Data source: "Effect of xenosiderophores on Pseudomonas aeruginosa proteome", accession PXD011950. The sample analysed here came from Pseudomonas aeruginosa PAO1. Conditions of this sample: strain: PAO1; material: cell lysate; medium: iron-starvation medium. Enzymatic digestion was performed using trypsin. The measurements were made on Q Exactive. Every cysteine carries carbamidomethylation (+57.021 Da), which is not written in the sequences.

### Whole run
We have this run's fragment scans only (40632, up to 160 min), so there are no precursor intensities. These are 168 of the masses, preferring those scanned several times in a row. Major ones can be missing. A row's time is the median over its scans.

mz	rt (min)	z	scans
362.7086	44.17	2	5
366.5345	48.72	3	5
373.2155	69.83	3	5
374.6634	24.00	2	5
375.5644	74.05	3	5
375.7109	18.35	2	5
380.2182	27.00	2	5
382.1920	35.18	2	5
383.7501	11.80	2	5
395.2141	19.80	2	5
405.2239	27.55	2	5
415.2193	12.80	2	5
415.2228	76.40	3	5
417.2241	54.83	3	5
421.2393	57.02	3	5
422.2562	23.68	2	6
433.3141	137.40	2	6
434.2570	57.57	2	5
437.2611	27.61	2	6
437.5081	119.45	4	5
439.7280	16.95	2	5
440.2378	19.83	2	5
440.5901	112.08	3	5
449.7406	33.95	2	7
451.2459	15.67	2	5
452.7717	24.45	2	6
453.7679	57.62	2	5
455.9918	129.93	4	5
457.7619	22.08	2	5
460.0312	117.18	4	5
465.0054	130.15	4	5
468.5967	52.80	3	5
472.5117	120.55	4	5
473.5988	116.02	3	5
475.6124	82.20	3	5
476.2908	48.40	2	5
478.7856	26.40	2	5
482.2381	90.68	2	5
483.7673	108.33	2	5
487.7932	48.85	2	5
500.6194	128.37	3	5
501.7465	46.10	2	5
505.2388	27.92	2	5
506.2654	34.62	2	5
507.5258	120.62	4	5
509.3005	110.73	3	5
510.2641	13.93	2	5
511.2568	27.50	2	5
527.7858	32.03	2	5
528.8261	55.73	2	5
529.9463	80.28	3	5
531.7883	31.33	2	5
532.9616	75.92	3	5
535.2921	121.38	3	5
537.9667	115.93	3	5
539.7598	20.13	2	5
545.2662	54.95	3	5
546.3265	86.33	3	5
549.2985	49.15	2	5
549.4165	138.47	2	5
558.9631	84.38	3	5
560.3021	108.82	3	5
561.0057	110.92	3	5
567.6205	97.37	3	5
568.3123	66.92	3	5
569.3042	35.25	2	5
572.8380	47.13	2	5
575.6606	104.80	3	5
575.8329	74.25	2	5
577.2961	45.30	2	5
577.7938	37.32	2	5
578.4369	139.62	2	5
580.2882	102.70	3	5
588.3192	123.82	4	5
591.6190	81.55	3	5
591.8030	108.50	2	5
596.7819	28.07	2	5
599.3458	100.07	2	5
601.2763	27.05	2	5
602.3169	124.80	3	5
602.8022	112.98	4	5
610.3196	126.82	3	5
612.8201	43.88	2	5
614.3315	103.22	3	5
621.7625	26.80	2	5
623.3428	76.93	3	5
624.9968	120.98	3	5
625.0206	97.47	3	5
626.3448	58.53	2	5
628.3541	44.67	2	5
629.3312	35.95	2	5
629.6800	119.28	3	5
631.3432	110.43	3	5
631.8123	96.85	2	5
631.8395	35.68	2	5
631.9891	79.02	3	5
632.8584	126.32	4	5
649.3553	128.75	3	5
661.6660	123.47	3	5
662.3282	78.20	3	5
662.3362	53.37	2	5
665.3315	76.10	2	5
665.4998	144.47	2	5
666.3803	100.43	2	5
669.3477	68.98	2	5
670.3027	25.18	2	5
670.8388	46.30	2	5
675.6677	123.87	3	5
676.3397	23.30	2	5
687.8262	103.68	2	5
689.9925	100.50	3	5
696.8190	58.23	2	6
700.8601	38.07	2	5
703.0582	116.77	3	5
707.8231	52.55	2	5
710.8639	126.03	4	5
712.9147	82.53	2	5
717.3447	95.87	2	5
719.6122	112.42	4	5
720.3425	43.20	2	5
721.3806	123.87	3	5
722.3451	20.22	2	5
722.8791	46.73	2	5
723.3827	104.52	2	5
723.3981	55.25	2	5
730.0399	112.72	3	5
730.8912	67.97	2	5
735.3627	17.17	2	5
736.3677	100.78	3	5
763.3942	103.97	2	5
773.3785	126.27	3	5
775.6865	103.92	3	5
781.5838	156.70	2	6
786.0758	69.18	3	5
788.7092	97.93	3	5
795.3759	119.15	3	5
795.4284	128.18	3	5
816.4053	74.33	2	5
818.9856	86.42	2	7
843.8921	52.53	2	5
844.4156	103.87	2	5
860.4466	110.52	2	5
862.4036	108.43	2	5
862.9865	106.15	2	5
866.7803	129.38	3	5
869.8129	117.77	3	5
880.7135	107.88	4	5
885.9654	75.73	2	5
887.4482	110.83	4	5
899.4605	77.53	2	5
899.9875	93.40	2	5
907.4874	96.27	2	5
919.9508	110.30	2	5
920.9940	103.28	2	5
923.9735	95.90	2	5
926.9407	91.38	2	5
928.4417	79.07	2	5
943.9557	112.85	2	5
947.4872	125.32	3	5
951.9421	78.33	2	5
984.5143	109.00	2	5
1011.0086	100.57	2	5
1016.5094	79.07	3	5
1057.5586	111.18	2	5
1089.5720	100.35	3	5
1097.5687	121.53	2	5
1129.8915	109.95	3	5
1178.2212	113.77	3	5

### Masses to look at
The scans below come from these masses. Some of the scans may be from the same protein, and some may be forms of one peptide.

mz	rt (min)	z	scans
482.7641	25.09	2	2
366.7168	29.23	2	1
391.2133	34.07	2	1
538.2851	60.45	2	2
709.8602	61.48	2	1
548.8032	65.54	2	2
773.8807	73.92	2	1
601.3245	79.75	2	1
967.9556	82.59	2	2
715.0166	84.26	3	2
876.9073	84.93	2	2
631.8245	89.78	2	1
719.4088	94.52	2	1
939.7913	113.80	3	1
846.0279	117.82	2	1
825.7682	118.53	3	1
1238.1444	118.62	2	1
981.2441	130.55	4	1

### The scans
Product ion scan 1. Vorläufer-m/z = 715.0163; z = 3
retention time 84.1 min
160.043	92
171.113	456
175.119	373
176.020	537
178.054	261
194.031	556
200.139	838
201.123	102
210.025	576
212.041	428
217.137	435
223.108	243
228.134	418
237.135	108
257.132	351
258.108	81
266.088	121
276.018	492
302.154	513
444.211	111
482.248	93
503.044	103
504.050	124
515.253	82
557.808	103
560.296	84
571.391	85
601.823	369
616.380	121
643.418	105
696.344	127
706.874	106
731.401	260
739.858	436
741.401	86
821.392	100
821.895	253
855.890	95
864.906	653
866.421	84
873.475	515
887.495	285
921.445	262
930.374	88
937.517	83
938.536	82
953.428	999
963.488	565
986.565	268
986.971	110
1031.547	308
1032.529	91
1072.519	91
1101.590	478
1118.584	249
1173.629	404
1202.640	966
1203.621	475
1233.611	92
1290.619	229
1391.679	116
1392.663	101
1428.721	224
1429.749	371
First choice: VAMISYSTGDSGSGVDVDKVR, probability 0.99
Assignments:
160.043	92 (unknown)
171.113	456 (b2)
175.119	373 (y1)
176.020	537 (unknown)
178.054	261 (unknown)
194.031	556 (unknown)
200.139	838 (unknown)
201.123	102 (unknown)
210.025	576 (unknown)
212.041	428 (unknown)
217.137	435 (unknown)
223.108	243 (unknown)
228.134	418 (unknown)
237.135	108 (unknown)
257.132	351 (unknown)
258.108	81 (unknown)
266.088	121 (unknown)
276.018	492 (unknown)
302.154	513 (b3)
444.211	111 (unknown)
482.248	93 (unknown)
503.044	103 (unknown)
504.050	124 (unknown)
515.253	82 (unknown)
557.808	103 (unknown)
560.296	84 (unknown)
571.391	85 (unknown)
601.823	369 (unknown)
616.380	121 (y5)
643.418	105 (unknown)
696.344	127 (y14++)
706.874	106 (unknown)
731.401	260 (y6)
739.858	436 (y15++)
741.401	86 (unknown)
821.392	100 (y16++)
821.895	253 (unknown)
855.890	95 (y17-H2O++)
864.906	653 (y17++)
866.421	84 (unknown)
873.475	515 (unknown)
887.495	285 (y8)
921.445	262 (y18++)
930.374	88 (unknown)
937.517	83 (unknown)
938.536	82 (unknown)
953.428	999 (unknown)
963.488	565 (unknown)
986.565	268 (unknown)
986.971	110 (y19++)
1031.547	308 (y10)
1032.529	91 (unknown)
1072.519	91 (unknown)
1101.590	478 (unknown)
1118.584	249 (y11)
1173.629	404 (unknown)
1202.640	966 (unknown)
1203.621	475 (unknown)
1233.611	92 (y12)
1290.619	229 (y13)
1391.679	116 (y14)
1392.663	101 (unknown)
1428.721	224 (unknown)
1429.749	371 (unknown)

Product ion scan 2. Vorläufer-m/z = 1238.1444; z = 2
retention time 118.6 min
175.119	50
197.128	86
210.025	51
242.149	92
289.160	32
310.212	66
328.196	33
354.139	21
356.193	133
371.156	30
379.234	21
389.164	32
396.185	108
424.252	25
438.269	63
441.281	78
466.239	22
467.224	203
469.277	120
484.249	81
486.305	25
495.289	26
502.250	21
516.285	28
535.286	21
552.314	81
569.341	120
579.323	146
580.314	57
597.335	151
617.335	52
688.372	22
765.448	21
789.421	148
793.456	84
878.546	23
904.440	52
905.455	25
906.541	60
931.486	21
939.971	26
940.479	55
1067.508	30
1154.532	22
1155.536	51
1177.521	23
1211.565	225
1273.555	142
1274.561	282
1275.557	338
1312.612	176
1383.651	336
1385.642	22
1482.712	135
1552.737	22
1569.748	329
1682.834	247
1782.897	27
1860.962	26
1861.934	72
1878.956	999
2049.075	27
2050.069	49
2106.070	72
First choice: GALQGGLPVLSVATGSYDTATNLNR, probability 0.99
Assignments:
175.119	50 (y1)
197.128	86 (internal-PV)
210.025	51 (unknown)
242.149	92 (b3)
289.160	32 (y2)
310.212	66 (internal-LPV)
328.196	33 (unknown)
354.139	21 (unknown)
356.193	133 (internal-LQGG)
371.156	30 (unknown)
379.234	21 (unknown)
389.164	32 (internal-DTAT)
396.185	108 (unknown)
424.252	25 (unknown)
438.269	63 (unknown)
441.281	78 (unknown)
466.239	22 (b6-H2O)
467.224	203 (b6-NH3)
469.277	120 (unknown)
484.249	81 (b6)
486.305	25 (unknown)
495.289	26 (unknown)
502.250	21 (unknown)
516.285	28 (y4)
535.286	21 (unknown)
552.314	81 (unknown)
569.341	120 (a7)
579.323	146 (b7-H2O)
580.314	57 (b7-NH3)
597.335	151 (b7)
617.335	52 (y5)
688.372	22 (y6)
765.448	21 (unknown)
789.421	148 (y7)
793.456	84 (b9)
878.546	23 (a10)
904.440	52 (y8)
905.455	25 (unknown)
906.541	60 (b10)
931.486	21 (unknown)
939.971	26 (y18++)
940.479	55 (y18++ isotope)
1067.508	30 (y9)
1154.532	22 (y10)
1155.536	51 (unknown)
1177.521	23 (unknown)
1211.565	225 (y11)
1273.555	142 (unknown)
1274.561	282 (unknown)
1275.557	338 (unknown)
1312.612	176 (y12)
1383.651	336 (y13)
1385.642	22 (unknown)
1482.712	135 (y14)
1552.737	22 (y15-NH3)
1569.748	329 (y15)
1682.834	247 (y16)
1782.897	27 (unknown)
1860.962	26 (y18-H2O)
1861.934	72 (y18-NH3)
1878.956	999 (y18)
2049.075	27 (y20)
2050.069	49 (y20 isotope)
2106.070	72 (y21)

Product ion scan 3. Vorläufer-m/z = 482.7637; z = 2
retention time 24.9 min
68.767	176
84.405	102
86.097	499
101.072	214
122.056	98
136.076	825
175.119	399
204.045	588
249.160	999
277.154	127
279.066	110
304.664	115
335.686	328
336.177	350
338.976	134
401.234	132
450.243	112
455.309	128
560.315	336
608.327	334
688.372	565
First choice: YLQAEGKR, probability 0.98
Assignments:
68.767	176 (unknown)
84.405	102 (unknown)
86.097	499 (immonium L/I)
101.072	214 (immonium Q)
122.056	98 (unknown)
136.076	825 (immonium Y)
175.119	399 (y1)
204.045	588 (unknown)
249.160	999 (a2)
277.154	127 (b2)
279.066	110 (unknown)
304.664	115 (unknown)
335.686	328 (y6-H2O++)
336.177	350 (y6-NH3++)
338.976	134 (unknown)
401.234	132 (y7++)
450.243	112 (unknown)
455.309	128 (unknown)
560.315	336 (y5)
608.327	334 (unknown)
688.372	565 (y6)

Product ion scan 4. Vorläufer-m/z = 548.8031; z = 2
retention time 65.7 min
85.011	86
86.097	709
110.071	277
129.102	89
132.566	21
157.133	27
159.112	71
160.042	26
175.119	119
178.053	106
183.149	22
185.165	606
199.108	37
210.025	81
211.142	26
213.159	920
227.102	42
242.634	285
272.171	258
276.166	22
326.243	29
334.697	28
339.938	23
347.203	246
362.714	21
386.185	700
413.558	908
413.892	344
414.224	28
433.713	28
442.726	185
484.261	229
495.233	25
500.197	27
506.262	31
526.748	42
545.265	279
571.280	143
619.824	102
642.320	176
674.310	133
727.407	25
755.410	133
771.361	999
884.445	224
First choice: IVLPEGSEPR, probability 0.99
Assignments:
85.011	86 (unknown)
86.097	709 (immonium L/I)
110.071	277 (unknown)
129.102	89 (unknown)
132.566	21 (unknown)
157.133	27 (unknown)
159.112	71 (unknown)
160.042	26 (unknown)
175.119	119 (y1)
178.053	106 (unknown)
183.149	22 (internal-LP-CO)
185.165	606 (a2)
199.108	37 (internal-PE-CO)
210.025	81 (unknown)
211.142	26 (internal-LP)
213.159	920 (b2)
227.102	42 (internal-PE)
242.634	285 (unknown)
272.171	258 (y2)
276.166	22 (unknown)
326.243	29 (b3)
334.697	28 (unknown)
339.938	23 (unknown)
347.203	246 (unknown)
362.714	21 (unknown)
386.185	700 (y7++)
413.558	908 (unknown)
413.892	344 (unknown)
414.224	28 (unknown)
433.713	28 (unknown)
442.726	185 (y8++)
484.261	229 (unknown)
495.233	25 (unknown)
500.197	27 (internal-PEGSE)
506.262	31 (unknown)
526.748	42 (unknown)
545.265	279 (y5)
571.280	143 (unknown)
619.824	102 (unknown)
642.320	176 (unknown)
674.310	133 (y6)
727.407	25 (unknown)
755.410	133 (unknown)
771.361	999 (y7)
884.445	224 (y8)

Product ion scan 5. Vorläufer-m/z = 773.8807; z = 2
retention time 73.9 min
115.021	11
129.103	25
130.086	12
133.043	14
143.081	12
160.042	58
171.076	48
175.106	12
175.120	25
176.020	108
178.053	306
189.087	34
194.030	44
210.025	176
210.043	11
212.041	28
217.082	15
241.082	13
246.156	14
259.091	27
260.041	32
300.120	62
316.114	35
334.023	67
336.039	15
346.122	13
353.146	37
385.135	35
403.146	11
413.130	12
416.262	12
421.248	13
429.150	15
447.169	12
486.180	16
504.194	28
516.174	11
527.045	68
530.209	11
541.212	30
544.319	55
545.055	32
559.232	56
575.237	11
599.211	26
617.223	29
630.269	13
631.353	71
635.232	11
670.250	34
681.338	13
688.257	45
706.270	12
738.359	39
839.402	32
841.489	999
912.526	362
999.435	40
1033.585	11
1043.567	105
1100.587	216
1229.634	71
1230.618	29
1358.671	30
First choice: TSEEGMAPLSGAAVAR, probability 0.99
Assignments:
115.021	11 (unknown)
129.103	25 (unknown)
130.086	12 (unknown)
133.043	14 (unknown)
143.081	12 (internal-AA)
160.042	58 (unknown)
171.076	48 (b2-H2O)
175.106	12 (unknown)
175.120	25 (y1)
176.020	108 (unknown)
178.053	306 (unknown)
189.087	34 (b2)
194.030	44 (unknown)
210.025	176 (unknown)
210.043	11 (unknown)
212.041	28 (unknown)
217.082	15 (internal-SE)
241.082	13 (internal-EE-H2O)
246.156	14 (y2)
259.091	27 (internal-EE)
260.041	32 (unknown)
300.120	62 (b3-H2O)
316.114	35 (internal-EEG)
334.023	67 (unknown)
336.039	15 (unknown)
346.122	13 (internal-SEE)
353.146	37 (unknown)
385.135	35 (unknown)
403.146	11 (internal-SEEG)
413.130	12 (unknown)
416.262	12 (y4)
421.248	13 (y9++)
429.150	15 (unknown)
447.169	12 (b4)
486.180	16 (b5-H2O)
504.194	28 (b5)
516.174	11 (unknown)
527.045	68 (unknown)
530.209	11 (unknown)
541.212	30 (unknown)
544.319	55 (y6)
545.055	32 (unknown)
559.232	56 (unknown)
575.237	11 (unknown)
599.211	26 (unknown)
617.223	29 (b6-H2O)
630.269	13 (unknown)
631.353	71 (y7)
635.232	11 (b6)
670.250	34 (unknown)
681.338	13 (unknown)
688.257	45 (b7-H2O)
706.270	12 (b7)
738.359	39 (unknown)
839.402	32 (unknown)
841.489	999 (y9)
912.526	362 (y10)
999.435	40 (unknown)
1033.585	11 (unknown)
1043.567	105 (y11)
1100.587	216 (y12)
1229.634	71 (y13)
1230.618	29 (unknown)
1358.671	30 (y14)

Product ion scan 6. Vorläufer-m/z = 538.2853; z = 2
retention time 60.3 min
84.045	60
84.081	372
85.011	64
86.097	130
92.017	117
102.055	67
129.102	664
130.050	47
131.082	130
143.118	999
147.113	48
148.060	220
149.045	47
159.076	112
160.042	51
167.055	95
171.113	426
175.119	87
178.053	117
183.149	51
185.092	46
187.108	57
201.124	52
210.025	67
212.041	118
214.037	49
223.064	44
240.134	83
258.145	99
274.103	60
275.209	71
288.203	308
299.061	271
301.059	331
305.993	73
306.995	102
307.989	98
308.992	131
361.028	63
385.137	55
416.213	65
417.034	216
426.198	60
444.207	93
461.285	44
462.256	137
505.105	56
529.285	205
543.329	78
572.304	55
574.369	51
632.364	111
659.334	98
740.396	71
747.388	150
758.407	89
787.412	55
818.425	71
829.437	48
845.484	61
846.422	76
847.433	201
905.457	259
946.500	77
First choice: AVSADGLKSVE, probability 0.99
Assignments:
84.045	60 (immonium E-H2O)
84.081	372 (immonium K-NH3)
85.011	64 (unknown)
86.097	130 (immonium L/I)
92.017	117 (unknown)
102.055	67 (immonium E)
129.102	664 (unknown)
130.050	47 (y1-H2O)
131.082	130 (unknown)
143.118	999 (a2)
147.113	48 (unknown)
148.060	220 (y1)
149.045	47 (unknown)
159.076	112 (unknown)
160.042	51 (unknown)
167.055	95 (unknown)
171.113	426 (b2)
175.119	87 (unknown)
178.053	117 (unknown)
183.149	51 (unknown)
185.092	46 (unknown)
187.108	57 (unknown)
201.124	52 (unknown)
210.025	67 (unknown)
212.041	118 (unknown)
214.037	49 (unknown)
223.064	44 (unknown)
240.134	83 (b3-H2O)
258.145	99 (b3)
274.103	60 (internal-SAD)
275.209	71 (unknown)
288.203	308 (unknown)
299.061	271 (unknown)
301.059	331 (unknown)
305.993	73 (unknown)
306.995	102 (unknown)
307.989	98 (unknown)
308.992	131 (unknown)
361.028	63 (unknown)
385.137	55 (unknown)
416.213	65 (a5)
417.034	216 (unknown)
426.198	60 (b5-H2O)
444.207	93 (b5)
461.285	44 (unknown)
462.256	137 (y4)
505.105	56 (unknown)
529.285	205 (precursor-H2O++)
543.329	78 (unknown)
572.304	55 (unknown)
574.369	51 (unknown)
632.364	111 (y6)
659.334	98 (unknown)
740.396	71 (unknown)
747.388	150 (y7)
758.407	89 (unknown)
787.412	55 (unknown)
818.425	71 (y8)
829.437	48 (b9)
845.484	61 (unknown)
846.422	76 (unknown)
847.433	201 (unknown)
905.457	259 (y9)
946.500	77 (unknown)

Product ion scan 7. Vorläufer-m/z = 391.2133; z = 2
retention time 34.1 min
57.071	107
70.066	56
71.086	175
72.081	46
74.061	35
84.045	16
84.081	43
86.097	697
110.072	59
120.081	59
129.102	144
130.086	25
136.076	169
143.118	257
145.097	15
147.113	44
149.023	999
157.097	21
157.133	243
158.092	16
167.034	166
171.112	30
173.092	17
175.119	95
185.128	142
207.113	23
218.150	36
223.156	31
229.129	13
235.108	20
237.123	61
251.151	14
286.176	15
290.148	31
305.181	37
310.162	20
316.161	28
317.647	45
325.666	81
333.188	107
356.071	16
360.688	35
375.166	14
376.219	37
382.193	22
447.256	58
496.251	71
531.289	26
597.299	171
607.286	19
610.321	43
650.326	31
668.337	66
First choice: LATYSAR, probability 0.99
Assignments:
57.071	107 (unknown)
70.066	56 (unknown)
71.086	175 (unknown)
72.081	46 (unknown)
74.061	35 (immonium T)
84.045	16 (unknown)
84.081	43 (unknown)
86.097	697 (immonium L/I)
110.072	59 (unknown)
120.081	59 (unknown)
129.102	144 (unknown)
130.086	25 (unknown)
136.076	169 (immonium Y)
143.118	257 (unknown)
145.097	15 (internal-AT-CO)
147.113	44 (unknown)
149.023	999 (unknown)
157.097	21 (unknown)
157.133	243 (a2)
158.092	16 (y1-NH3)
167.034	166 (unknown)
171.112	30 (unknown)
173.092	17 (internal-AT)
175.119	95 (y1)
185.128	142 (b2)
207.113	23 (unknown)
218.150	36 (unknown)
223.156	31 (unknown)
229.129	13 (y2-NH3)
235.108	20 (unknown)
237.123	61 (unknown)
251.151	14 (unknown)
286.176	15 (b3)
290.148	31 (y5-H2O++)
305.181	37 (unknown)
310.162	20 (unknown)
316.161	28 (y3-NH3)
317.647	45 (unknown)
325.666	81 (y6-H2O++)
333.188	107 (y3)
356.071	16 (unknown)
360.688	35 (unknown)
375.166	14 (unknown)
376.219	37 (unknown)
382.193	22 (unknown)
447.256	58 (unknown)
496.251	71 (y4)
531.289	26 (unknown)
597.299	171 (y5)
607.286	19 (unknown)
610.321	43 (unknown)
650.326	31 (y6-H2O)
668.337	66 (y6)

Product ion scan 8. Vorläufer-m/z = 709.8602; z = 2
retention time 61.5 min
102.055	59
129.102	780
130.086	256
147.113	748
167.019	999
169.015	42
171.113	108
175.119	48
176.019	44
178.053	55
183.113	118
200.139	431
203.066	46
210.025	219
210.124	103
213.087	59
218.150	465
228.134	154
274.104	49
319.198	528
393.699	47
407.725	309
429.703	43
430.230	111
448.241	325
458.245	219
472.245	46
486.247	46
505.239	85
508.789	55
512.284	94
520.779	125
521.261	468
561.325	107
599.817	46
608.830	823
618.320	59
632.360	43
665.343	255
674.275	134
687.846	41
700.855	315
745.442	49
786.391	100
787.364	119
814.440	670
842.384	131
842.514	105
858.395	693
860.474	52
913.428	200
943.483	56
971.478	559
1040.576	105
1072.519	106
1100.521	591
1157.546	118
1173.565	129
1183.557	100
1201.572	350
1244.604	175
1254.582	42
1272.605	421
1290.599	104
First choice: SDAERDLAIETAK, probability 0.99
Assignments:
102.055	59 (immonium E)
129.102	780 (y1-H2O)
130.086	256 (y1-NH3)
147.113	748 (y1)
167.019	999 (unknown)
169.015	42 (unknown)
171.113	108 (unknown)
175.119	48 (unknown)
176.019	44 (unknown)
178.053	55 (unknown)
183.113	118 (unknown)
200.139	431 (y2-H2O)
203.066	46 (b2)
210.025	219 (unknown)
210.124	103 (unknown)
213.087	59 (unknown)
218.150	465 (y2)
228.134	154 (unknown)
274.104	49 (b3)
319.198	528 (y3)
393.699	47 (unknown)
407.725	309 (unknown)
429.703	43 (b8++)
430.230	111 (y4-H2O)
448.241	325 (y4)
458.245	219 (unknown)
472.245	46 (unknown)
486.247	46 (b9++)
505.239	85 (unknown)
508.789	55 (y9++)
512.284	94 (unknown)
520.779	125 (unknown)
521.261	468 (unknown)
561.325	107 (y5)
599.817	46 (y11-H2O++)
608.830	823 (y11++)
618.320	59 (unknown)
632.360	43 (y6)
665.343	255 (unknown)
674.275	134 (b6)
687.846	41 (unknown)
700.855	315 (precursor-H2O++)
745.442	49 (y7)
786.391	100 (unknown)
787.364	119 (b7)
814.440	670 (unknown)
842.384	131 (unknown)
842.514	105 (unknown)
858.395	693 (b8)
860.474	52 (y8)
913.428	200 (unknown)
943.483	56 (a9)
971.478	559 (b9)
1040.576	105 (unknown)
1072.519	106 (unknown)
1100.521	591 (b10)
1157.546	118 (unknown)
1173.565	129 (unknown)
1183.557	100 (b11-H2O)
1201.572	350 (b11)
1244.604	175 (a12)
1254.582	42 (b12-H2O)
1272.605	421 (b12)
1290.599	104 (unknown)

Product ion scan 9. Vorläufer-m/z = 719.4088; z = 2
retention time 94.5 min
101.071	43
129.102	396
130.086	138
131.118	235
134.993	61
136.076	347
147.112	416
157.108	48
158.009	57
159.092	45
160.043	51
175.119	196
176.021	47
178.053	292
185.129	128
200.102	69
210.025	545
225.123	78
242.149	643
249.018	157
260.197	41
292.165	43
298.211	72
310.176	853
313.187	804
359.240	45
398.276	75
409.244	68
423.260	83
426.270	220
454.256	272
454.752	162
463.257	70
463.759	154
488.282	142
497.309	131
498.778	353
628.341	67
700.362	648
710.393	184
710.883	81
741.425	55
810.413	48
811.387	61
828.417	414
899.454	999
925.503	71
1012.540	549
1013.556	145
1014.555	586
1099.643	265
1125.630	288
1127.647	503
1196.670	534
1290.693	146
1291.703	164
First choice: LQALLAQPDELAR, probability 0.99
Assignments:
101.071	43 (immonium Q)
129.102	396 (unknown)
130.086	138 (unknown)
131.118	235 (unknown)
134.993	61 (unknown)
136.076	347 (unknown)
147.112	416 (unknown)
157.108	48 (y1-H2O)
158.009	57 (unknown)
159.092	45 (unknown)
160.043	51 (unknown)
175.119	196 (y1)
176.021	47 (unknown)
178.053	292 (unknown)
185.129	128 (internal-AL)
200.102	69 (internal-QA)
210.025	545 (unknown)
225.123	78 (b2-NH3)
242.149	643 (b2)
249.018	157 (unknown)
260.197	41 (unknown)
292.165	43 (unknown)
298.211	72 (internal-ALL)
310.176	853 (unknown)
313.187	804 (b3)
359.240	45 (y3)
398.276	75 (a4)
409.244	68 (b4-NH3)
423.260	83 (unknown)
426.270	220 (b4)
454.256	272 (unknown)
454.752	162 (unknown)
463.257	70 (unknown)
463.759	154 (unknown)
488.282	142 (y4)
497.309	131 (unknown)
498.778	353 (unknown)
628.341	67 (unknown)
700.362	648 (y6)
710.393	184 (precursor-H2O++)
710.883	81 (unknown)
741.425	55 (unknown)
810.413	48 (y7-H2O)
811.387	61 (y7-NH3)
828.417	414 (y7)
899.454	999 (y8)
925.503	71 (unknown)
1012.540	549 (y9)
1013.556	145 (unknown)
1014.555	586 (unknown)
1099.643	265 (unknown)
1125.630	288 (y10)
1127.647	503 (unknown)
1196.670	534 (y11)
1290.693	146 (unknown)
1291.703	164 (unknown)
Another precursor seems to contribute: RQETLLTTAIYK [z=2] - y1 147.112, y2 310.176, y3 423.260, b5 628.341, b6 741.425, b9 1014.555, b10 1127.647

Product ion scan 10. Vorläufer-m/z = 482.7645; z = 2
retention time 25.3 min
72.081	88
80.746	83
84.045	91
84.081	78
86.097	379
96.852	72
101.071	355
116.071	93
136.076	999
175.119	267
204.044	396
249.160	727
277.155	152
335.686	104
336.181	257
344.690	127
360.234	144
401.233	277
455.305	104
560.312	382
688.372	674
Same precursor as scan 3 and at about the same time. Recurring here: that scan's b2, y1, y5, y6 and y7++.
First choice: YLQAEGKR, probability 0.99
Assignments:
72.081	88 (unknown)
80.746	83 (unknown)
84.045	91 (immonium E-H2O)
84.081	78 (immonium K-NH3)
86.097	379 (immonium L/I)
96.852	72 (unknown)
101.071	355 (immonium Q)
116.071	93 (unknown)
136.076	999 (immonium Y)
175.119	267 (y1)
204.044	396 (unknown)
249.160	727 (a2)
277.155	152 (b2)
335.686	104 (y6-H2O++)
336.181	257 (y6-NH3++)
344.690	127 (y6++)
360.234	144 (y3)
401.233	277 (y7++)
455.305	104 (unknown)
560.312	382 (y5)
688.372	674 (y6)

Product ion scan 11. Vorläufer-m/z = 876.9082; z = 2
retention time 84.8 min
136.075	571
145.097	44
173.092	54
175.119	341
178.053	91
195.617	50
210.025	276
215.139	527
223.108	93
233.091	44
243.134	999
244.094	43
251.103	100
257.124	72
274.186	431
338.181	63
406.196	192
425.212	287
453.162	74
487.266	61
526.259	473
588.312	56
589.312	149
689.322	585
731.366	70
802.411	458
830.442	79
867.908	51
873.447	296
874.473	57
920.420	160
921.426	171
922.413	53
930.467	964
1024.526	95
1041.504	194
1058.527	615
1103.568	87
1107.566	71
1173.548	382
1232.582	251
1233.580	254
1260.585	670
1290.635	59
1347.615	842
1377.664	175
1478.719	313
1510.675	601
First choice: IEYSSDQGALYTSYR, probability 0.99
Assignments:
136.075	571 (immonium Y)
145.097	44 (unknown)
173.092	54 (unknown)
175.119	341 (y1)
178.053	91 (unknown)
195.617	50 (unknown)
210.025	276 (unknown)
215.139	527 (a2)
223.108	93 (internal-YS-CO)
233.091	44 (internal-YS-H2O)
243.134	999 (b2)
244.094	43 (internal-DQ)
251.103	100 (internal-YS)
257.124	72 (internal-QGA)
274.186	431 (unknown)
338.181	63 (y2)
406.196	192 (b3)
425.212	287 (y3)
453.162	74 (internal-YSSD)
487.266	61 (unknown)
526.259	473 (y4)
588.312	56 (unknown)
589.312	149 (unknown)
689.322	585 (y5)
731.366	70 (unknown)
802.411	458 (y6)
830.442	79 (unknown)
867.908	51 (precursor-H2O++)
873.447	296 (y7)
874.473	57 (unknown)
920.420	160 (unknown)
921.426	171 (unknown)
922.413	53 (unknown)
930.467	964 (y8)
1024.526	95 (unknown)
1041.504	194 (y9-NH3)
1058.527	615 (y9)
1103.568	87 (unknown)
1107.566	71 (unknown)
1173.548	382 (y10)
1232.582	251 (unknown)
1233.580	254 (unknown)
1260.585	670 (y11)
1290.635	59 (unknown)
1347.615	842 (y12)
1377.664	175 (unknown)
1478.719	313 (unknown)
1510.675	601 (y13)

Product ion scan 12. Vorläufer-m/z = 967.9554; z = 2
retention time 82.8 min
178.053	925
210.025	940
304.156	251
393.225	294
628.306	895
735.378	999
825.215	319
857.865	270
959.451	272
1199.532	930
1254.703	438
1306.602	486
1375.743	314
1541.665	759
First choice: VRGEADAANAEDGVADFAR with an M+1 precursor, probability 0.60; other, probability 0.40
Assignments:
178.053	925 (unknown)
210.025	940 (unknown)
304.156	251 (unknown)
393.225	294 (y3)
628.306	895 (b6)
735.378	999 (y7)
825.215	319 (unknown)
857.865	270 (unknown)
959.451	272 (unknown)
1199.532	930 (b12)
1254.703	438 (unknown)
1306.602	486 (y13)
1375.743	314 (unknown)
1541.665	759 (unknown)

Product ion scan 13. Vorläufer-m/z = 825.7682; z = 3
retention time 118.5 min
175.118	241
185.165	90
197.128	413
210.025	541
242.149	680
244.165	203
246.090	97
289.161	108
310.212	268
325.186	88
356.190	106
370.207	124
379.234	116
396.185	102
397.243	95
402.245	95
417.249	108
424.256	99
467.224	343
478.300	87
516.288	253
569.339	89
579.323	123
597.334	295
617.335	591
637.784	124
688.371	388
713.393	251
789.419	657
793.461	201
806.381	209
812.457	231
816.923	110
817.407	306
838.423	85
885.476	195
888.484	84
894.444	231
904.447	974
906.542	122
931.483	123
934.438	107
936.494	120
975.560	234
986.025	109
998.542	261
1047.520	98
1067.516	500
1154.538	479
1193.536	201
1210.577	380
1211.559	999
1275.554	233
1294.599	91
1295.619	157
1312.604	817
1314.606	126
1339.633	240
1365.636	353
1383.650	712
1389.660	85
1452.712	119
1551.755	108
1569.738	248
Same neutral mass as scan 2, in a different charge state and at about the same time. Shared peaks include scan 2's y7, y8, y9, y10, y11, y12, y13 and y15.
First choice: GALQGGLPVLSVATGSYDTATNLNR, probability 0.99
Assignments:
175.118	241 (y1)
185.165	90 (unknown)
197.128	413 (internal-PV)
210.025	541 (unknown)
242.149	680 (b3)
244.165	203 (unknown)
246.090	97 (unknown)
289.161	108 (y2)
310.212	268 (internal-LPV)
325.186	88 (internal-GGLP)
356.190	106 (internal-LQGG)
370.207	124 (b4)
379.234	116 (unknown)
396.185	102 (unknown)
397.243	95 (internal-PVLS)
402.245	95 (y3)
417.249	108 (unknown)
424.256	99 (unknown)
467.224	343 (b6-NH3)
478.300	87 (unknown)
516.288	253 (y4)
569.339	89 (a7)
579.323	123 (b7-H2O)
597.334	295 (b7)
617.335	591 (y5)
637.784	124 (unknown)
688.371	388 (y6)
713.393	251 (unknown)
789.419	657 (y7)
793.461	201 (b9)
806.381	209 (unknown)
812.457	231 (unknown)
816.923	110 (unknown)
817.407	306 (unknown)
838.423	85 (unknown)
885.476	195 (unknown)
888.484	84 (unknown)
894.444	231 (unknown)
904.447	974 (y8)
906.542	122 (b10)
931.483	123 (unknown)
934.438	107 (unknown)
936.494	120 (unknown)
975.560	234 (b11-H2O)
986.025	109 (unknown)
998.542	261 (unknown)
1047.520	98 (unknown)
1067.516	500 (y9)
1154.538	479 (y10)
1193.536	201 (unknown)
1210.577	380 (unknown)
1211.559	999 (y11)
1275.554	233 (unknown)
1294.599	91 (y12-H2O)
1295.619	157 (unknown)
1312.604	817 (y12)
1314.606	126 (unknown)
1339.633	240 (unknown)
1365.636	353 (y13-H2O)
1383.650	712 (y13)
1389.660	85 (unknown)
1452.712	119 (unknown)
1551.755	108 (unknown)
1569.738	248 (y15)

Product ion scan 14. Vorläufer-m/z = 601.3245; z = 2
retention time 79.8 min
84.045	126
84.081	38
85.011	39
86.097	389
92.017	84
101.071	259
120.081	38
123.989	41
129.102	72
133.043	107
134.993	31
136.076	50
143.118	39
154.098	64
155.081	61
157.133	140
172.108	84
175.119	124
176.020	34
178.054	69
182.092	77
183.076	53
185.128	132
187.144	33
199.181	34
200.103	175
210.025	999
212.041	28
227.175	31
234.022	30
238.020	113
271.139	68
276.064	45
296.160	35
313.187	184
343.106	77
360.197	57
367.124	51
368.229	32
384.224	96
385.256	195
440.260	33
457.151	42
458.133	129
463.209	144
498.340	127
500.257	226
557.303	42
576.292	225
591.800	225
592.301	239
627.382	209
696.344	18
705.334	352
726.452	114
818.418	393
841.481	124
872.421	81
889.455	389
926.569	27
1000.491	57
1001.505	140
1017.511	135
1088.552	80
First choice: LAQAAFAGEARP, probability 0.45; other, probability 0.55
Assignments:
84.045	126 (immonium E-H2O)
84.081	38 (unknown)
85.011	39 (unknown)
86.097	389 (immonium L/I)
92.017	84 (unknown)
101.071	259 (immonium Q)
120.081	38 (immonium F)
123.989	41 (unknown)
129.102	72 (unknown)
133.043	107 (unknown)
134.993	31 (unknown)
136.076	50 (unknown)
143.118	39 (unknown)
154.098	64 (unknown)
155.081	61 (unknown)
157.133	140 (a2)
172.108	84 (unknown)
175.119	124 (unknown)
176.020	34 (unknown)
178.054	69 (unknown)
182.092	77 (unknown)
183.076	53 (unknown)
185.128	132 (b2)
187.144	33 (unknown)
199.181	34 (unknown)
200.103	175 (unknown)
210.025	999 (unknown)
212.041	28 (unknown)
227.175	31 (unknown)
234.022	30 (unknown)
238.020	113 (unknown)
271.139	68 (internal-AQA)
276.064	45 (unknown)
296.160	35 (b3-NH3)
313.187	184 (b3)
343.106	77 (unknown)
360.197	57 (unknown)
367.124	51 (unknown)
368.229	32 (unknown)
384.224	96 (b4)
385.256	195 (unknown)
440.260	33 (unknown)
457.151	42 (unknown)
458.133	129 (unknown)
463.209	144 (unknown)
498.340	127 (unknown)
500.257	226 (y10-H2O++)
557.303	42 (unknown)
576.292	225 (unknown)
591.800	225 (unknown)
592.301	239 (unknown)
627.382	209 (unknown)
696.344	18 (unknown)
705.334	352 (unknown)
726.452	114 (unknown)
818.418	393 (y8)
841.481	124 (unknown)
872.421	81 (y9-NH3)
889.455	389 (y9)
926.569	27 (unknown)
1000.491	57 (y10-NH3)
1001.505	140 (unknown)
1017.511	135 (y10)
1088.552	80 (y11)
Another precursor seems to contribute: QACDVELPLR [z=2] - y1 175.119, b2 200.103, y3 385.256, y4 498.340, y5 627.382, y6 726.452, y7 841.481, y8 1001.505

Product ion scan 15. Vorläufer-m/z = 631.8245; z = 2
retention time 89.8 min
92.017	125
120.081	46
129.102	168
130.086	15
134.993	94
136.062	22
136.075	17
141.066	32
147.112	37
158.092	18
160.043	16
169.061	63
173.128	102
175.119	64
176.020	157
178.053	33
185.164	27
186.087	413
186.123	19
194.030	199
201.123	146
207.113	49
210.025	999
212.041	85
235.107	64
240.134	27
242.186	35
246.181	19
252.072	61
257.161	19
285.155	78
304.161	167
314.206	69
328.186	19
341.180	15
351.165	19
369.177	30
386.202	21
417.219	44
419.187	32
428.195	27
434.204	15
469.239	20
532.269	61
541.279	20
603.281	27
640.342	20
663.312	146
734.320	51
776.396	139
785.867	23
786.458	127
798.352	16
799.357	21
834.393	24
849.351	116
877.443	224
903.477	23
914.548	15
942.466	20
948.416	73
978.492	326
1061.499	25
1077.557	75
First choice: ANVTTLMLDER, probability 0.99
Assignments:
92.017	125 (unknown)
120.081	46 (unknown)
129.102	168 (unknown)
130.086	15 (unknown)
134.993	94 (unknown)
136.062	22 (unknown)
136.075	17 (unknown)
141.066	32 (unknown)
147.112	37 (unknown)
158.092	18 (a2)
160.043	16 (unknown)
169.061	63 (b2-NH3)
173.128	102 (unknown)
175.119	64 (y1)
176.020	157 (unknown)
178.053	33 (unknown)
185.164	27 (unknown)
186.087	413 (b2)
186.123	19 (unknown)
194.030	199 (unknown)
201.123	146 (unknown)
207.113	49 (unknown)
210.025	999 (unknown)
212.041	85 (unknown)
235.107	64 (unknown)
240.134	27 (unknown)
242.186	35 (unknown)
246.181	19 (unknown)
252.072	61 (unknown)
257.161	19 (a3)
285.155	78 (b3)
304.161	167 (y2)
314.206	69 (unknown)
328.186	19 (unknown)
341.180	15 (unknown)
351.165	19 (unknown)
369.177	30 (b4-NH3)
386.202	21 (b4)
417.219	44 (unknown)
419.187	32 (y3)
428.195	27 (unknown)
434.204	15 (unknown)
469.239	20 (b5-H2O)
532.269	61 (y4)
541.279	20 (unknown)
603.281	27 (unknown)
640.342	20 (unknown)
663.312	146 (y5)
734.320	51 (unknown)
776.396	139 (y6)
785.867	23 (unknown)
786.458	127 (unknown)
798.352	16 (unknown)
799.357	21 (unknown)
834.393	24 (unknown)
849.351	116 (unknown)
877.443	224 (y7)
903.477	23 (unknown)
914.548	15 (unknown)
942.466	20 (b9-NH3)
948.416	73 (unknown)
978.492	326 (y8)
1061.499	25 (unknown)
1077.557	75 (y9)
Another precursor seems to contribute: SLLVDMADGGQR [z=2] - b2 201.123, b3 314.206, y4 417.219, y6 603.281, y7 734.320, y8 849.351, y9 948.416, y10 1061.499

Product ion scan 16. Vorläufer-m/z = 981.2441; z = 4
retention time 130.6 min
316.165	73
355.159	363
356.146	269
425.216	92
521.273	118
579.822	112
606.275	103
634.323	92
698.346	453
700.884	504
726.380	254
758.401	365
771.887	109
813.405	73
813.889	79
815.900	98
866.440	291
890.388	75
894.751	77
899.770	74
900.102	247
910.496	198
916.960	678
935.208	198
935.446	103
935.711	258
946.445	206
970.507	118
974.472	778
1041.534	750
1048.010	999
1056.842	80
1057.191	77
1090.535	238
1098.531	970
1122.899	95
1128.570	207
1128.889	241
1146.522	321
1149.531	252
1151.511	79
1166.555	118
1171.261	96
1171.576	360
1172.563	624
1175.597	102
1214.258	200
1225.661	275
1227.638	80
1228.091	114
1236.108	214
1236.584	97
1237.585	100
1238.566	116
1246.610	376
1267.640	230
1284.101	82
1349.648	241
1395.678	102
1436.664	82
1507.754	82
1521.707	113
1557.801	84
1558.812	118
First choice: LAPEELTRPFAPEQFTFDTTDDLEPFRGVLGQER, probability 0.90
Assignments:
316.165	73 (internal-PFA)
355.159	363 (internal-PEQ)
356.146	269 (internal-PEE)
425.216	92 (unknown)
521.273	118 (unknown)
579.822	112 (y10++)
606.275	103 (unknown)
634.323	92 (unknown)
698.346	453 (unknown)
700.884	504 (y12++)
726.380	254 (b13++)
758.401	365 (y7)
771.887	109 (unknown)
813.405	73 (unknown)
813.889	79 (unknown)
815.900	98 (y14++)
866.440	291 (y15++)
890.388	75 (unknown)
894.751	77 (unknown)
899.770	74 (y23+++)
900.102	247 (unknown)
910.496	198 (b8)
916.960	678 (y16++)
935.208	198 (y32++++)
935.446	103 (unknown)
935.711	258 (unknown)
946.445	206 (unknown)
970.507	118 (unknown)
974.472	778 (y17++)
1041.534	750 (unknown)
1048.010	999 (y18++)
1056.842	80 (y27+++)
1057.191	77 (unknown)
1090.535	238 (y28+++)
1098.531	970 (y19++)
1122.899	95 (unknown)
1128.570	207 (unknown)
1128.889	241 (unknown)
1146.522	321 (unknown)
1149.531	252 (unknown)
1151.511	79 (unknown)
1166.555	118 (unknown)
1171.261	96 (y30+++)
1171.576	360 (unknown)
1172.563	624 (unknown)
1175.597	102 (unknown)
1214.258	200 (y31+++)
1225.661	275 (b11)
1227.638	80 (unknown)
1228.091	114 (unknown)
1236.108	214 (y21++)
1236.584	97 (unknown)
1237.585	100 (unknown)
1238.566	116 (unknown)
1246.610	376 (y32+++)
1267.640	230 (unknown)
1284.101	82 (unknown)
1349.648	241 (unknown)
1395.678	102 (unknown)
1436.664	82 (unknown)
1507.754	82 (unknown)
1521.707	113 (unknown)
1557.801	84 (unknown)
1558.812	118 (unknown)

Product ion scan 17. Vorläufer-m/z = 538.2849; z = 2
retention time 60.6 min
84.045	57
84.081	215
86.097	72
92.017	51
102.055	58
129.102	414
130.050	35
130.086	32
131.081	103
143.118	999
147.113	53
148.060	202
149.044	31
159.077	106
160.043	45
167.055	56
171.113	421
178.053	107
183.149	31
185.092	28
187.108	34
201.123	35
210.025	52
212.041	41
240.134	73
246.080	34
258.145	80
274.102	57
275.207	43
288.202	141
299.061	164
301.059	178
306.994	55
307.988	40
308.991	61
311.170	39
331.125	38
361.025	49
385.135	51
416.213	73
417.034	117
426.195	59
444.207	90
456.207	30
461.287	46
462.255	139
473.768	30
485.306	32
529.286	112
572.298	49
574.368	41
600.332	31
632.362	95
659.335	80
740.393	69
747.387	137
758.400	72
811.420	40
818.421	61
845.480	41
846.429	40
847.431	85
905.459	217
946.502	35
Same precursor as scan 6 and at about the same time. The peaks in common include that scan's b3, b5, y1, y4, y6, y7, y8 and y9.
First choice: AVSADGLKSVE, probability 0.99
Assignments:
84.045	57 (immonium E-H2O)
84.081	215 (immonium K-NH3)
86.097	72 (immonium L/I)
92.017	51 (unknown)
102.055	58 (immonium E)
129.102	414 (unknown)
130.050	35 (y1-H2O)
130.086	32 (unknown)
131.081	103 (internal-SA-CO)
143.118	999 (a2)
147.113	53 (unknown)
148.060	202 (y1)
149.044	31 (unknown)
159.077	106 (internal-SA)
160.043	45 (unknown)
167.055	56 (unknown)
171.113	421 (b2)
178.053	107 (unknown)
183.149	31 (unknown)
185.092	28 (unknown)
187.108	34 (internal-VS)
201.123	35 (unknown)
210.025	52 (unknown)
212.041	41 (unknown)
240.134	73 (b3-H2O)
246.080	34 (unknown)
258.145	80 (b3)
274.102	57 (internal-SAD)
275.207	43 (unknown)
288.202	141 (unknown)
299.061	164 (unknown)
301.059	178 (unknown)
306.994	55 (unknown)
307.988	40 (unknown)
308.991	61 (unknown)
311.170	39 (b4-H2O)
331.125	38 (internal-SADG)
361.025	49 (unknown)
385.135	51 (unknown)
416.213	73 (a5)
417.034	117 (unknown)
426.195	59 (b5-H2O)
444.207	90 (b5)
456.207	30 (unknown)
461.287	46 (unknown)
462.255	139 (y4)
473.768	30 (unknown)
485.306	32 (unknown)
529.286	112 (precursor-H2O++)
572.298	49 (unknown)
574.368	41 (unknown)
600.332	31 (unknown)
632.362	95 (y6)
659.335	80 (unknown)
740.393	69 (unknown)
747.387	137 (y7)
758.400	72 (unknown)
811.420	40 (unknown)
818.421	61 (y8)
845.480	41 (unknown)
846.429	40 (unknown)
847.431	85 (unknown)
905.459	217 (y9)
946.502	35 (unknown)

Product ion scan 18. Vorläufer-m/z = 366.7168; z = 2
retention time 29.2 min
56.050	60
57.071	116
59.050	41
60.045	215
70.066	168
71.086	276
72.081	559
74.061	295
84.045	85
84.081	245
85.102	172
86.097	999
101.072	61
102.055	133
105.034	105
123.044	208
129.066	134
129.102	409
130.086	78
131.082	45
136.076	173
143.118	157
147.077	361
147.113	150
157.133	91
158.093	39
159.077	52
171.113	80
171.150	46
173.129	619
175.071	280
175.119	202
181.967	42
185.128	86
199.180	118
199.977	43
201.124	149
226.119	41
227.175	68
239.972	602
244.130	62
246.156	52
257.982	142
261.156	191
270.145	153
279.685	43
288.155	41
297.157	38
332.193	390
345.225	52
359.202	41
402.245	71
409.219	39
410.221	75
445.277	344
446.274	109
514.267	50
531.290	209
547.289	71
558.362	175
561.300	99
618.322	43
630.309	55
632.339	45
First choice: SSLIANK, probability 0.99
Assignments:
56.050	60 (unknown)
57.071	116 (unknown)
59.050	41 (unknown)
60.045	215 (a1)
70.066	168 (unknown)
71.086	276 (unknown)
72.081	559 (unknown)
74.061	295 (unknown)
84.045	85 (unknown)
84.081	245 (immonium K-NH3)
85.102	172 (unknown)
86.097	999 (immonium L/I)
101.072	61 (unknown)
102.055	133 (unknown)
105.034	105 (unknown)
123.044	208 (unknown)
129.066	134 (unknown)
129.102	409 (y1-H2O)
130.086	78 (y1-NH3)
131.082	45 (unknown)
136.076	173 (unknown)
143.118	157 (unknown)
147.077	361 (a2)
147.113	150 (y1)
157.133	91 (unknown)
158.093	39 (unknown)
159.077	52 (unknown)
171.113	80 (unknown)
171.150	46 (unknown)
173.129	619 (unknown)
175.071	280 (b2)
175.119	202 (unknown)
181.967	42 (unknown)
185.128	86 (unknown)
199.180	118 (unknown)
199.977	43 (unknown)
201.124	149 (unknown)
226.119	41 (unknown)
227.175	68 (unknown)
239.972	602 (unknown)
244.130	62 (y2-NH3)
246.156	52 (unknown)
257.982	142 (unknown)
261.156	191 (y2)
270.145	153 (b3-H2O)
279.685	43 (y5++)
288.155	41 (b3)
297.157	38 (unknown)
332.193	390 (y3)
345.225	52 (unknown)
359.202	41 (unknown)
402.245	71 (unknown)
409.219	39 (unknown)
410.221	75 (unknown)
445.277	344 (y4)
446.274	109 (unknown)
514.267	50 (unknown)
531.290	209 (unknown)
547.289	71 (unknown)
558.362	175 (y5)
561.300	99 (unknown)
618.322	43 (unknown)
630.309	55 (unknown)
632.339	45 (unknown)

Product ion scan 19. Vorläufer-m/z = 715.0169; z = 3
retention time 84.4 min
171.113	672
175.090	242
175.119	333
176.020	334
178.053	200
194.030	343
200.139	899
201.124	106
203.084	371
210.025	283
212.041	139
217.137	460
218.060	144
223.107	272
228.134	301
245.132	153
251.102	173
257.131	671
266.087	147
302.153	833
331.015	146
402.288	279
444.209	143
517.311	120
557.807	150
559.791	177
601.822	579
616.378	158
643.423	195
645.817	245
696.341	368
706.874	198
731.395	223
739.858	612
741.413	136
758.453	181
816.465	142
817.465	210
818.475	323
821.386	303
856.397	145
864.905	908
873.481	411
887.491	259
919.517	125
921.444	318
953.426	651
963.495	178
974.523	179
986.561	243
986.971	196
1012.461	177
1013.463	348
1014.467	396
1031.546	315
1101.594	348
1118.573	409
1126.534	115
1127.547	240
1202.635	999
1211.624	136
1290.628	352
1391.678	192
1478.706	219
The same precursor as scan 1 and at about the same time. Recurring here: scan 1's y13, y14, y14++, y15++, y16++, y17++, y18++ and y19++.
First choice: VAMISYSTGDSGSGVDVDKVR, probability 0.99
Assignments:
171.113	672 (b2)
175.090	242 (internal-AM-CO)
175.119	333 (y1)
176.020	334 (unknown)
178.053	200 (unknown)
194.030	343 (unknown)
200.139	899 (unknown)
201.124	106 (internal-IS)
203.084	371 (internal-AM)
210.025	283 (unknown)
212.041	139 (unknown)
217.137	460 (internal-MI-CO)
218.060	144 (unknown)
223.107	272 (internal-SY-CO)
228.134	301 (unknown)
245.132	153 (internal-MI)
251.102	173 (internal-SY)
257.131	671 (unknown)
266.087	147 (unknown)
302.153	833 (b3)
331.015	146 (unknown)
402.288	279 (unknown)
444.209	143 (unknown)
517.311	120 (y4)
557.807	150 (unknown)
559.791	177 (y11++)
601.822	579 (unknown)
616.378	158 (y5)
643.423	195 (unknown)
645.817	245 (y13++)
696.341	368 (y14++)
706.874	198 (unknown)
731.395	223 (y6)
739.858	612 (y15++)
741.413	136 (unknown)
758.453	181 (unknown)
816.465	142 (unknown)
817.465	210 (unknown)
818.475	323 (unknown)
821.386	303 (y16++)
856.397	145 (y17-NH3++)
864.905	908 (y17++)
873.481	411 (unknown)
887.491	259 (y8)
919.517	125 (unknown)
921.444	318 (y18++)
953.426	651 (unknown)
963.495	178 (unknown)
974.523	179 (y9)
986.561	243 (unknown)
986.971	196 (y19++)
1012.461	177 (unknown)
1013.463	348 (unknown)
1014.467	396 (unknown)
1031.546	315 (y10)
1101.594	348 (unknown)
1118.573	409 (y11)
1126.534	115 (unknown)
1127.547	240 (unknown)
1202.635	999 (unknown)
1211.624	136 (unknown)
1290.628	352 (y13)
1391.678	192 (y14)
1478.706	219 (y15)

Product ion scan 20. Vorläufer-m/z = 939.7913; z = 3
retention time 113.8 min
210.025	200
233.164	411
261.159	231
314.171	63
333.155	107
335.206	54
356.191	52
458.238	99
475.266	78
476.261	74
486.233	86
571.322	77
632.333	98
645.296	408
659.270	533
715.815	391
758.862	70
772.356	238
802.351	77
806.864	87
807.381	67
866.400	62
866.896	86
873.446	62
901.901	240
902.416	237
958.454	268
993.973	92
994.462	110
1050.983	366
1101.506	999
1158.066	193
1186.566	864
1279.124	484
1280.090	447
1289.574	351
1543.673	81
First choice: LFGQGITNALAQAQDPERCDEQLSR, probability 0.99
Assignments:
210.025	200 (unknown)
233.164	411 (a2)
261.159	231 (b2)
314.171	63 (unknown)
333.155	107 (internal-FGQ)
335.206	54 (unknown)
356.191	52 (internal-GQGI)
458.238	99 (unknown)
475.266	78 (unknown)
476.261	74 (unknown)
486.233	86 (b5-NH3)
571.322	77 (unknown)
632.333	98 (y5)
645.296	408 (y10++)
659.270	533 (unknown)
715.815	391 (unknown)
758.862	70 (unknown)
772.356	238 (unknown)
802.351	77 (y13++)
806.864	87 (unknown)
807.381	67 (unknown)
866.400	62 (y14++)
866.896	86 (y14++ isotope)
873.446	62 (unknown)
901.901	240 (y15++)
902.416	237 (unknown)
958.454	268 (y16++)
993.973	92 (y17++)
994.462	110 (unknown)
1050.983	366 (y18++)
1101.506	999 (y19++)
1158.066	193 (y20++)
1186.566	864 (y21++)
1279.124	484 (y23++)
1280.090	447 (unknown)
1289.574	351 (y10)
1543.673	81 (unknown)

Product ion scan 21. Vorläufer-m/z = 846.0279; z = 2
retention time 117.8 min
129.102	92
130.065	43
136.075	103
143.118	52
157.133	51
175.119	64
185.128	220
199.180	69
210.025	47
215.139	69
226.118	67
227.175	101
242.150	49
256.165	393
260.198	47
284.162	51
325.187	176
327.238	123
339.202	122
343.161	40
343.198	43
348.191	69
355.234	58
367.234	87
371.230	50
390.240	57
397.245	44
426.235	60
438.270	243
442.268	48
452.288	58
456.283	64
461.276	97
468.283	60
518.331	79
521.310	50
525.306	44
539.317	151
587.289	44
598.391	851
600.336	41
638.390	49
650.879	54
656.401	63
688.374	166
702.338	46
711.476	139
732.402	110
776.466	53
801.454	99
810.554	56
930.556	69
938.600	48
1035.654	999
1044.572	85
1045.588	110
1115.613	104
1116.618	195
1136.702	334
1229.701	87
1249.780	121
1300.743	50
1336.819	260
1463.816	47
First choice: LAAVSLTPQVIPLQLK, probability 0.99
Assignments:
129.102	92 (y1-H2O)
130.065	43 (unknown)
136.075	103 (unknown)
143.118	52 (unknown)
157.133	51 (a2)
175.119	64 (unknown)
185.128	220 (b2)
199.180	69 (unknown)
210.025	47 (unknown)
215.139	69 (internal-LT)
226.118	67 (internal-PQ)
227.175	101 (unknown)
242.150	49 (internal-LQ)
256.165	393 (b3)
260.198	47 (y2)
284.162	51 (unknown)
325.187	176 (internal-PQV)
327.238	123 (a4)
339.202	122 (internal-PLQ)
343.161	40 (unknown)
343.198	43 (unknown)
348.191	69 (unknown)
355.234	58 (b4)
367.234	87 (unknown)
371.230	50 (y3-NH3)
390.240	57 (unknown)
397.245	44 (unknown)
426.235	60 (internal-TPQV)
438.270	243 (internal-PQVI)
442.268	48 (b5)
452.288	58 (internal-IPLQ)
456.283	64 (unknown)
461.276	97 (unknown)
468.283	60 (unknown)
518.331	79 (y9++)
521.310	50 (unknown)
525.306	44 (unknown)
539.317	151 (unknown)
587.289	44 (unknown)
598.391	851 (y5)
600.336	41 (unknown)
638.390	49 (b7-H2O)
650.879	54 (unknown)
656.401	63 (b7)
688.374	166 (unknown)
702.338	46 (unknown)
711.476	139 (y6)
732.402	110 (unknown)
776.466	53 (unknown)
801.454	99 (unknown)
810.554	56 (y7)
930.556	69 (unknown)
938.600	48 (y8)
1035.654	999 (y9)
1044.572	85 (unknown)
1045.588	110 (unknown)
1115.613	104 (unknown)
1116.618	195 (unknown)
1136.702	334 (y10)
1229.701	87 (unknown)
1249.780	121 (y11)
1300.743	50 (unknown)
1336.819	260 (y12)
1463.816	47 (unknown)

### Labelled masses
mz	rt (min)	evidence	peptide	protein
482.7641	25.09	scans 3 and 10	YLQAEGKR	endopeptidase La (Q9HVK8)
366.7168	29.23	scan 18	SSLIANK	Osmotically-inducible protein Y (Q9HV60)
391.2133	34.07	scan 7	LATYSAR	endopeptidase La (Q9HVK8)
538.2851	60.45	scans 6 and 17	AVSADGLKSVE	Osmotically-inducible protein Y (Q9HV60)
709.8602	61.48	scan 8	SDAERDLAIETAK	Osmotically-inducible protein Y (Q9HV60)
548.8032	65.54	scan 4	IVLPEGSEPR	pta
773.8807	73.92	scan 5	TSEEGMAPLSGAAVAR	endopeptidase La (Q9HVK8)
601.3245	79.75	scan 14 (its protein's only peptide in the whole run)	LAQAAFAGEARP (only a guess)	Beta-lactamase-related domain-containing protein (Q9HW54), if the peptide is right (rests on one peptide)
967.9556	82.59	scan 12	VRGEADAANAEDGVADFAR with an M+1 precursor (uncertain)	pta, if the peptide is right
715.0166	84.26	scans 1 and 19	VAMISYSTGDSGSGVDVDKVR	pta
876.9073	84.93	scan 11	IEYSSDQGALYTSYR	endopeptidase La (Q9HVK8)
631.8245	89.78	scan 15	ANVTTLMLDER	endopeptidase La (Q9HVK8)
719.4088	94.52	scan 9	LQALLAQPDELAR	AAA family ATPase (Q9HXR4)
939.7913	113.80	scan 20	LFGQGITNALAQAQDPERCDEQLSR	AAA family ATPase (Q9HXR4)
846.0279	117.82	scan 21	LAAVSLTPQVIPLQLK	endopeptidase La (Q9HVK8)
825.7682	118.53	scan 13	GALQGGLPVLSVATGSYDTATNLNR	pta
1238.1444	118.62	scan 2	GALQGGLPVLSVATGSYDTATNLNR	pta
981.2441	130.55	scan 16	LAPEELTRPFAPEQFTFDTTDDLEPFRGVLGQER	endopeptidase La (Q9HVK8)

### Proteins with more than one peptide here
- Scans 1, 2, 4, 13 and 19: 3 peptides of Phosphate acetyltransferase (pta, Q9I5A5). These scans cover residues 310-334, 395-404 and 574-594 of its 704 residues. Scan 12 may belong here too.
- Scans 3, 5, 7, 10, 11, 15, 16 and 21: 7 peptides of endopeptidase La (PA4576, Q9HVK8). These scans cover residues 11-44, 79-86, 335-349, 402-417, 469-491 and 720-730 of its 817 residues.
- Scans 6, 8, 17 and 18: 3 peptides of Osmotically-inducible protein Y (PA4739, Q9HV60). These scans cover residues 55-61, 85-97 and 104-114 of its 114 residues.
- Scans 9 and 20: 2 peptides of AAA family ATPase (PA3728, Q9HXR4). These scans cover residues 706-730 and 954-966 of its 1746 residues.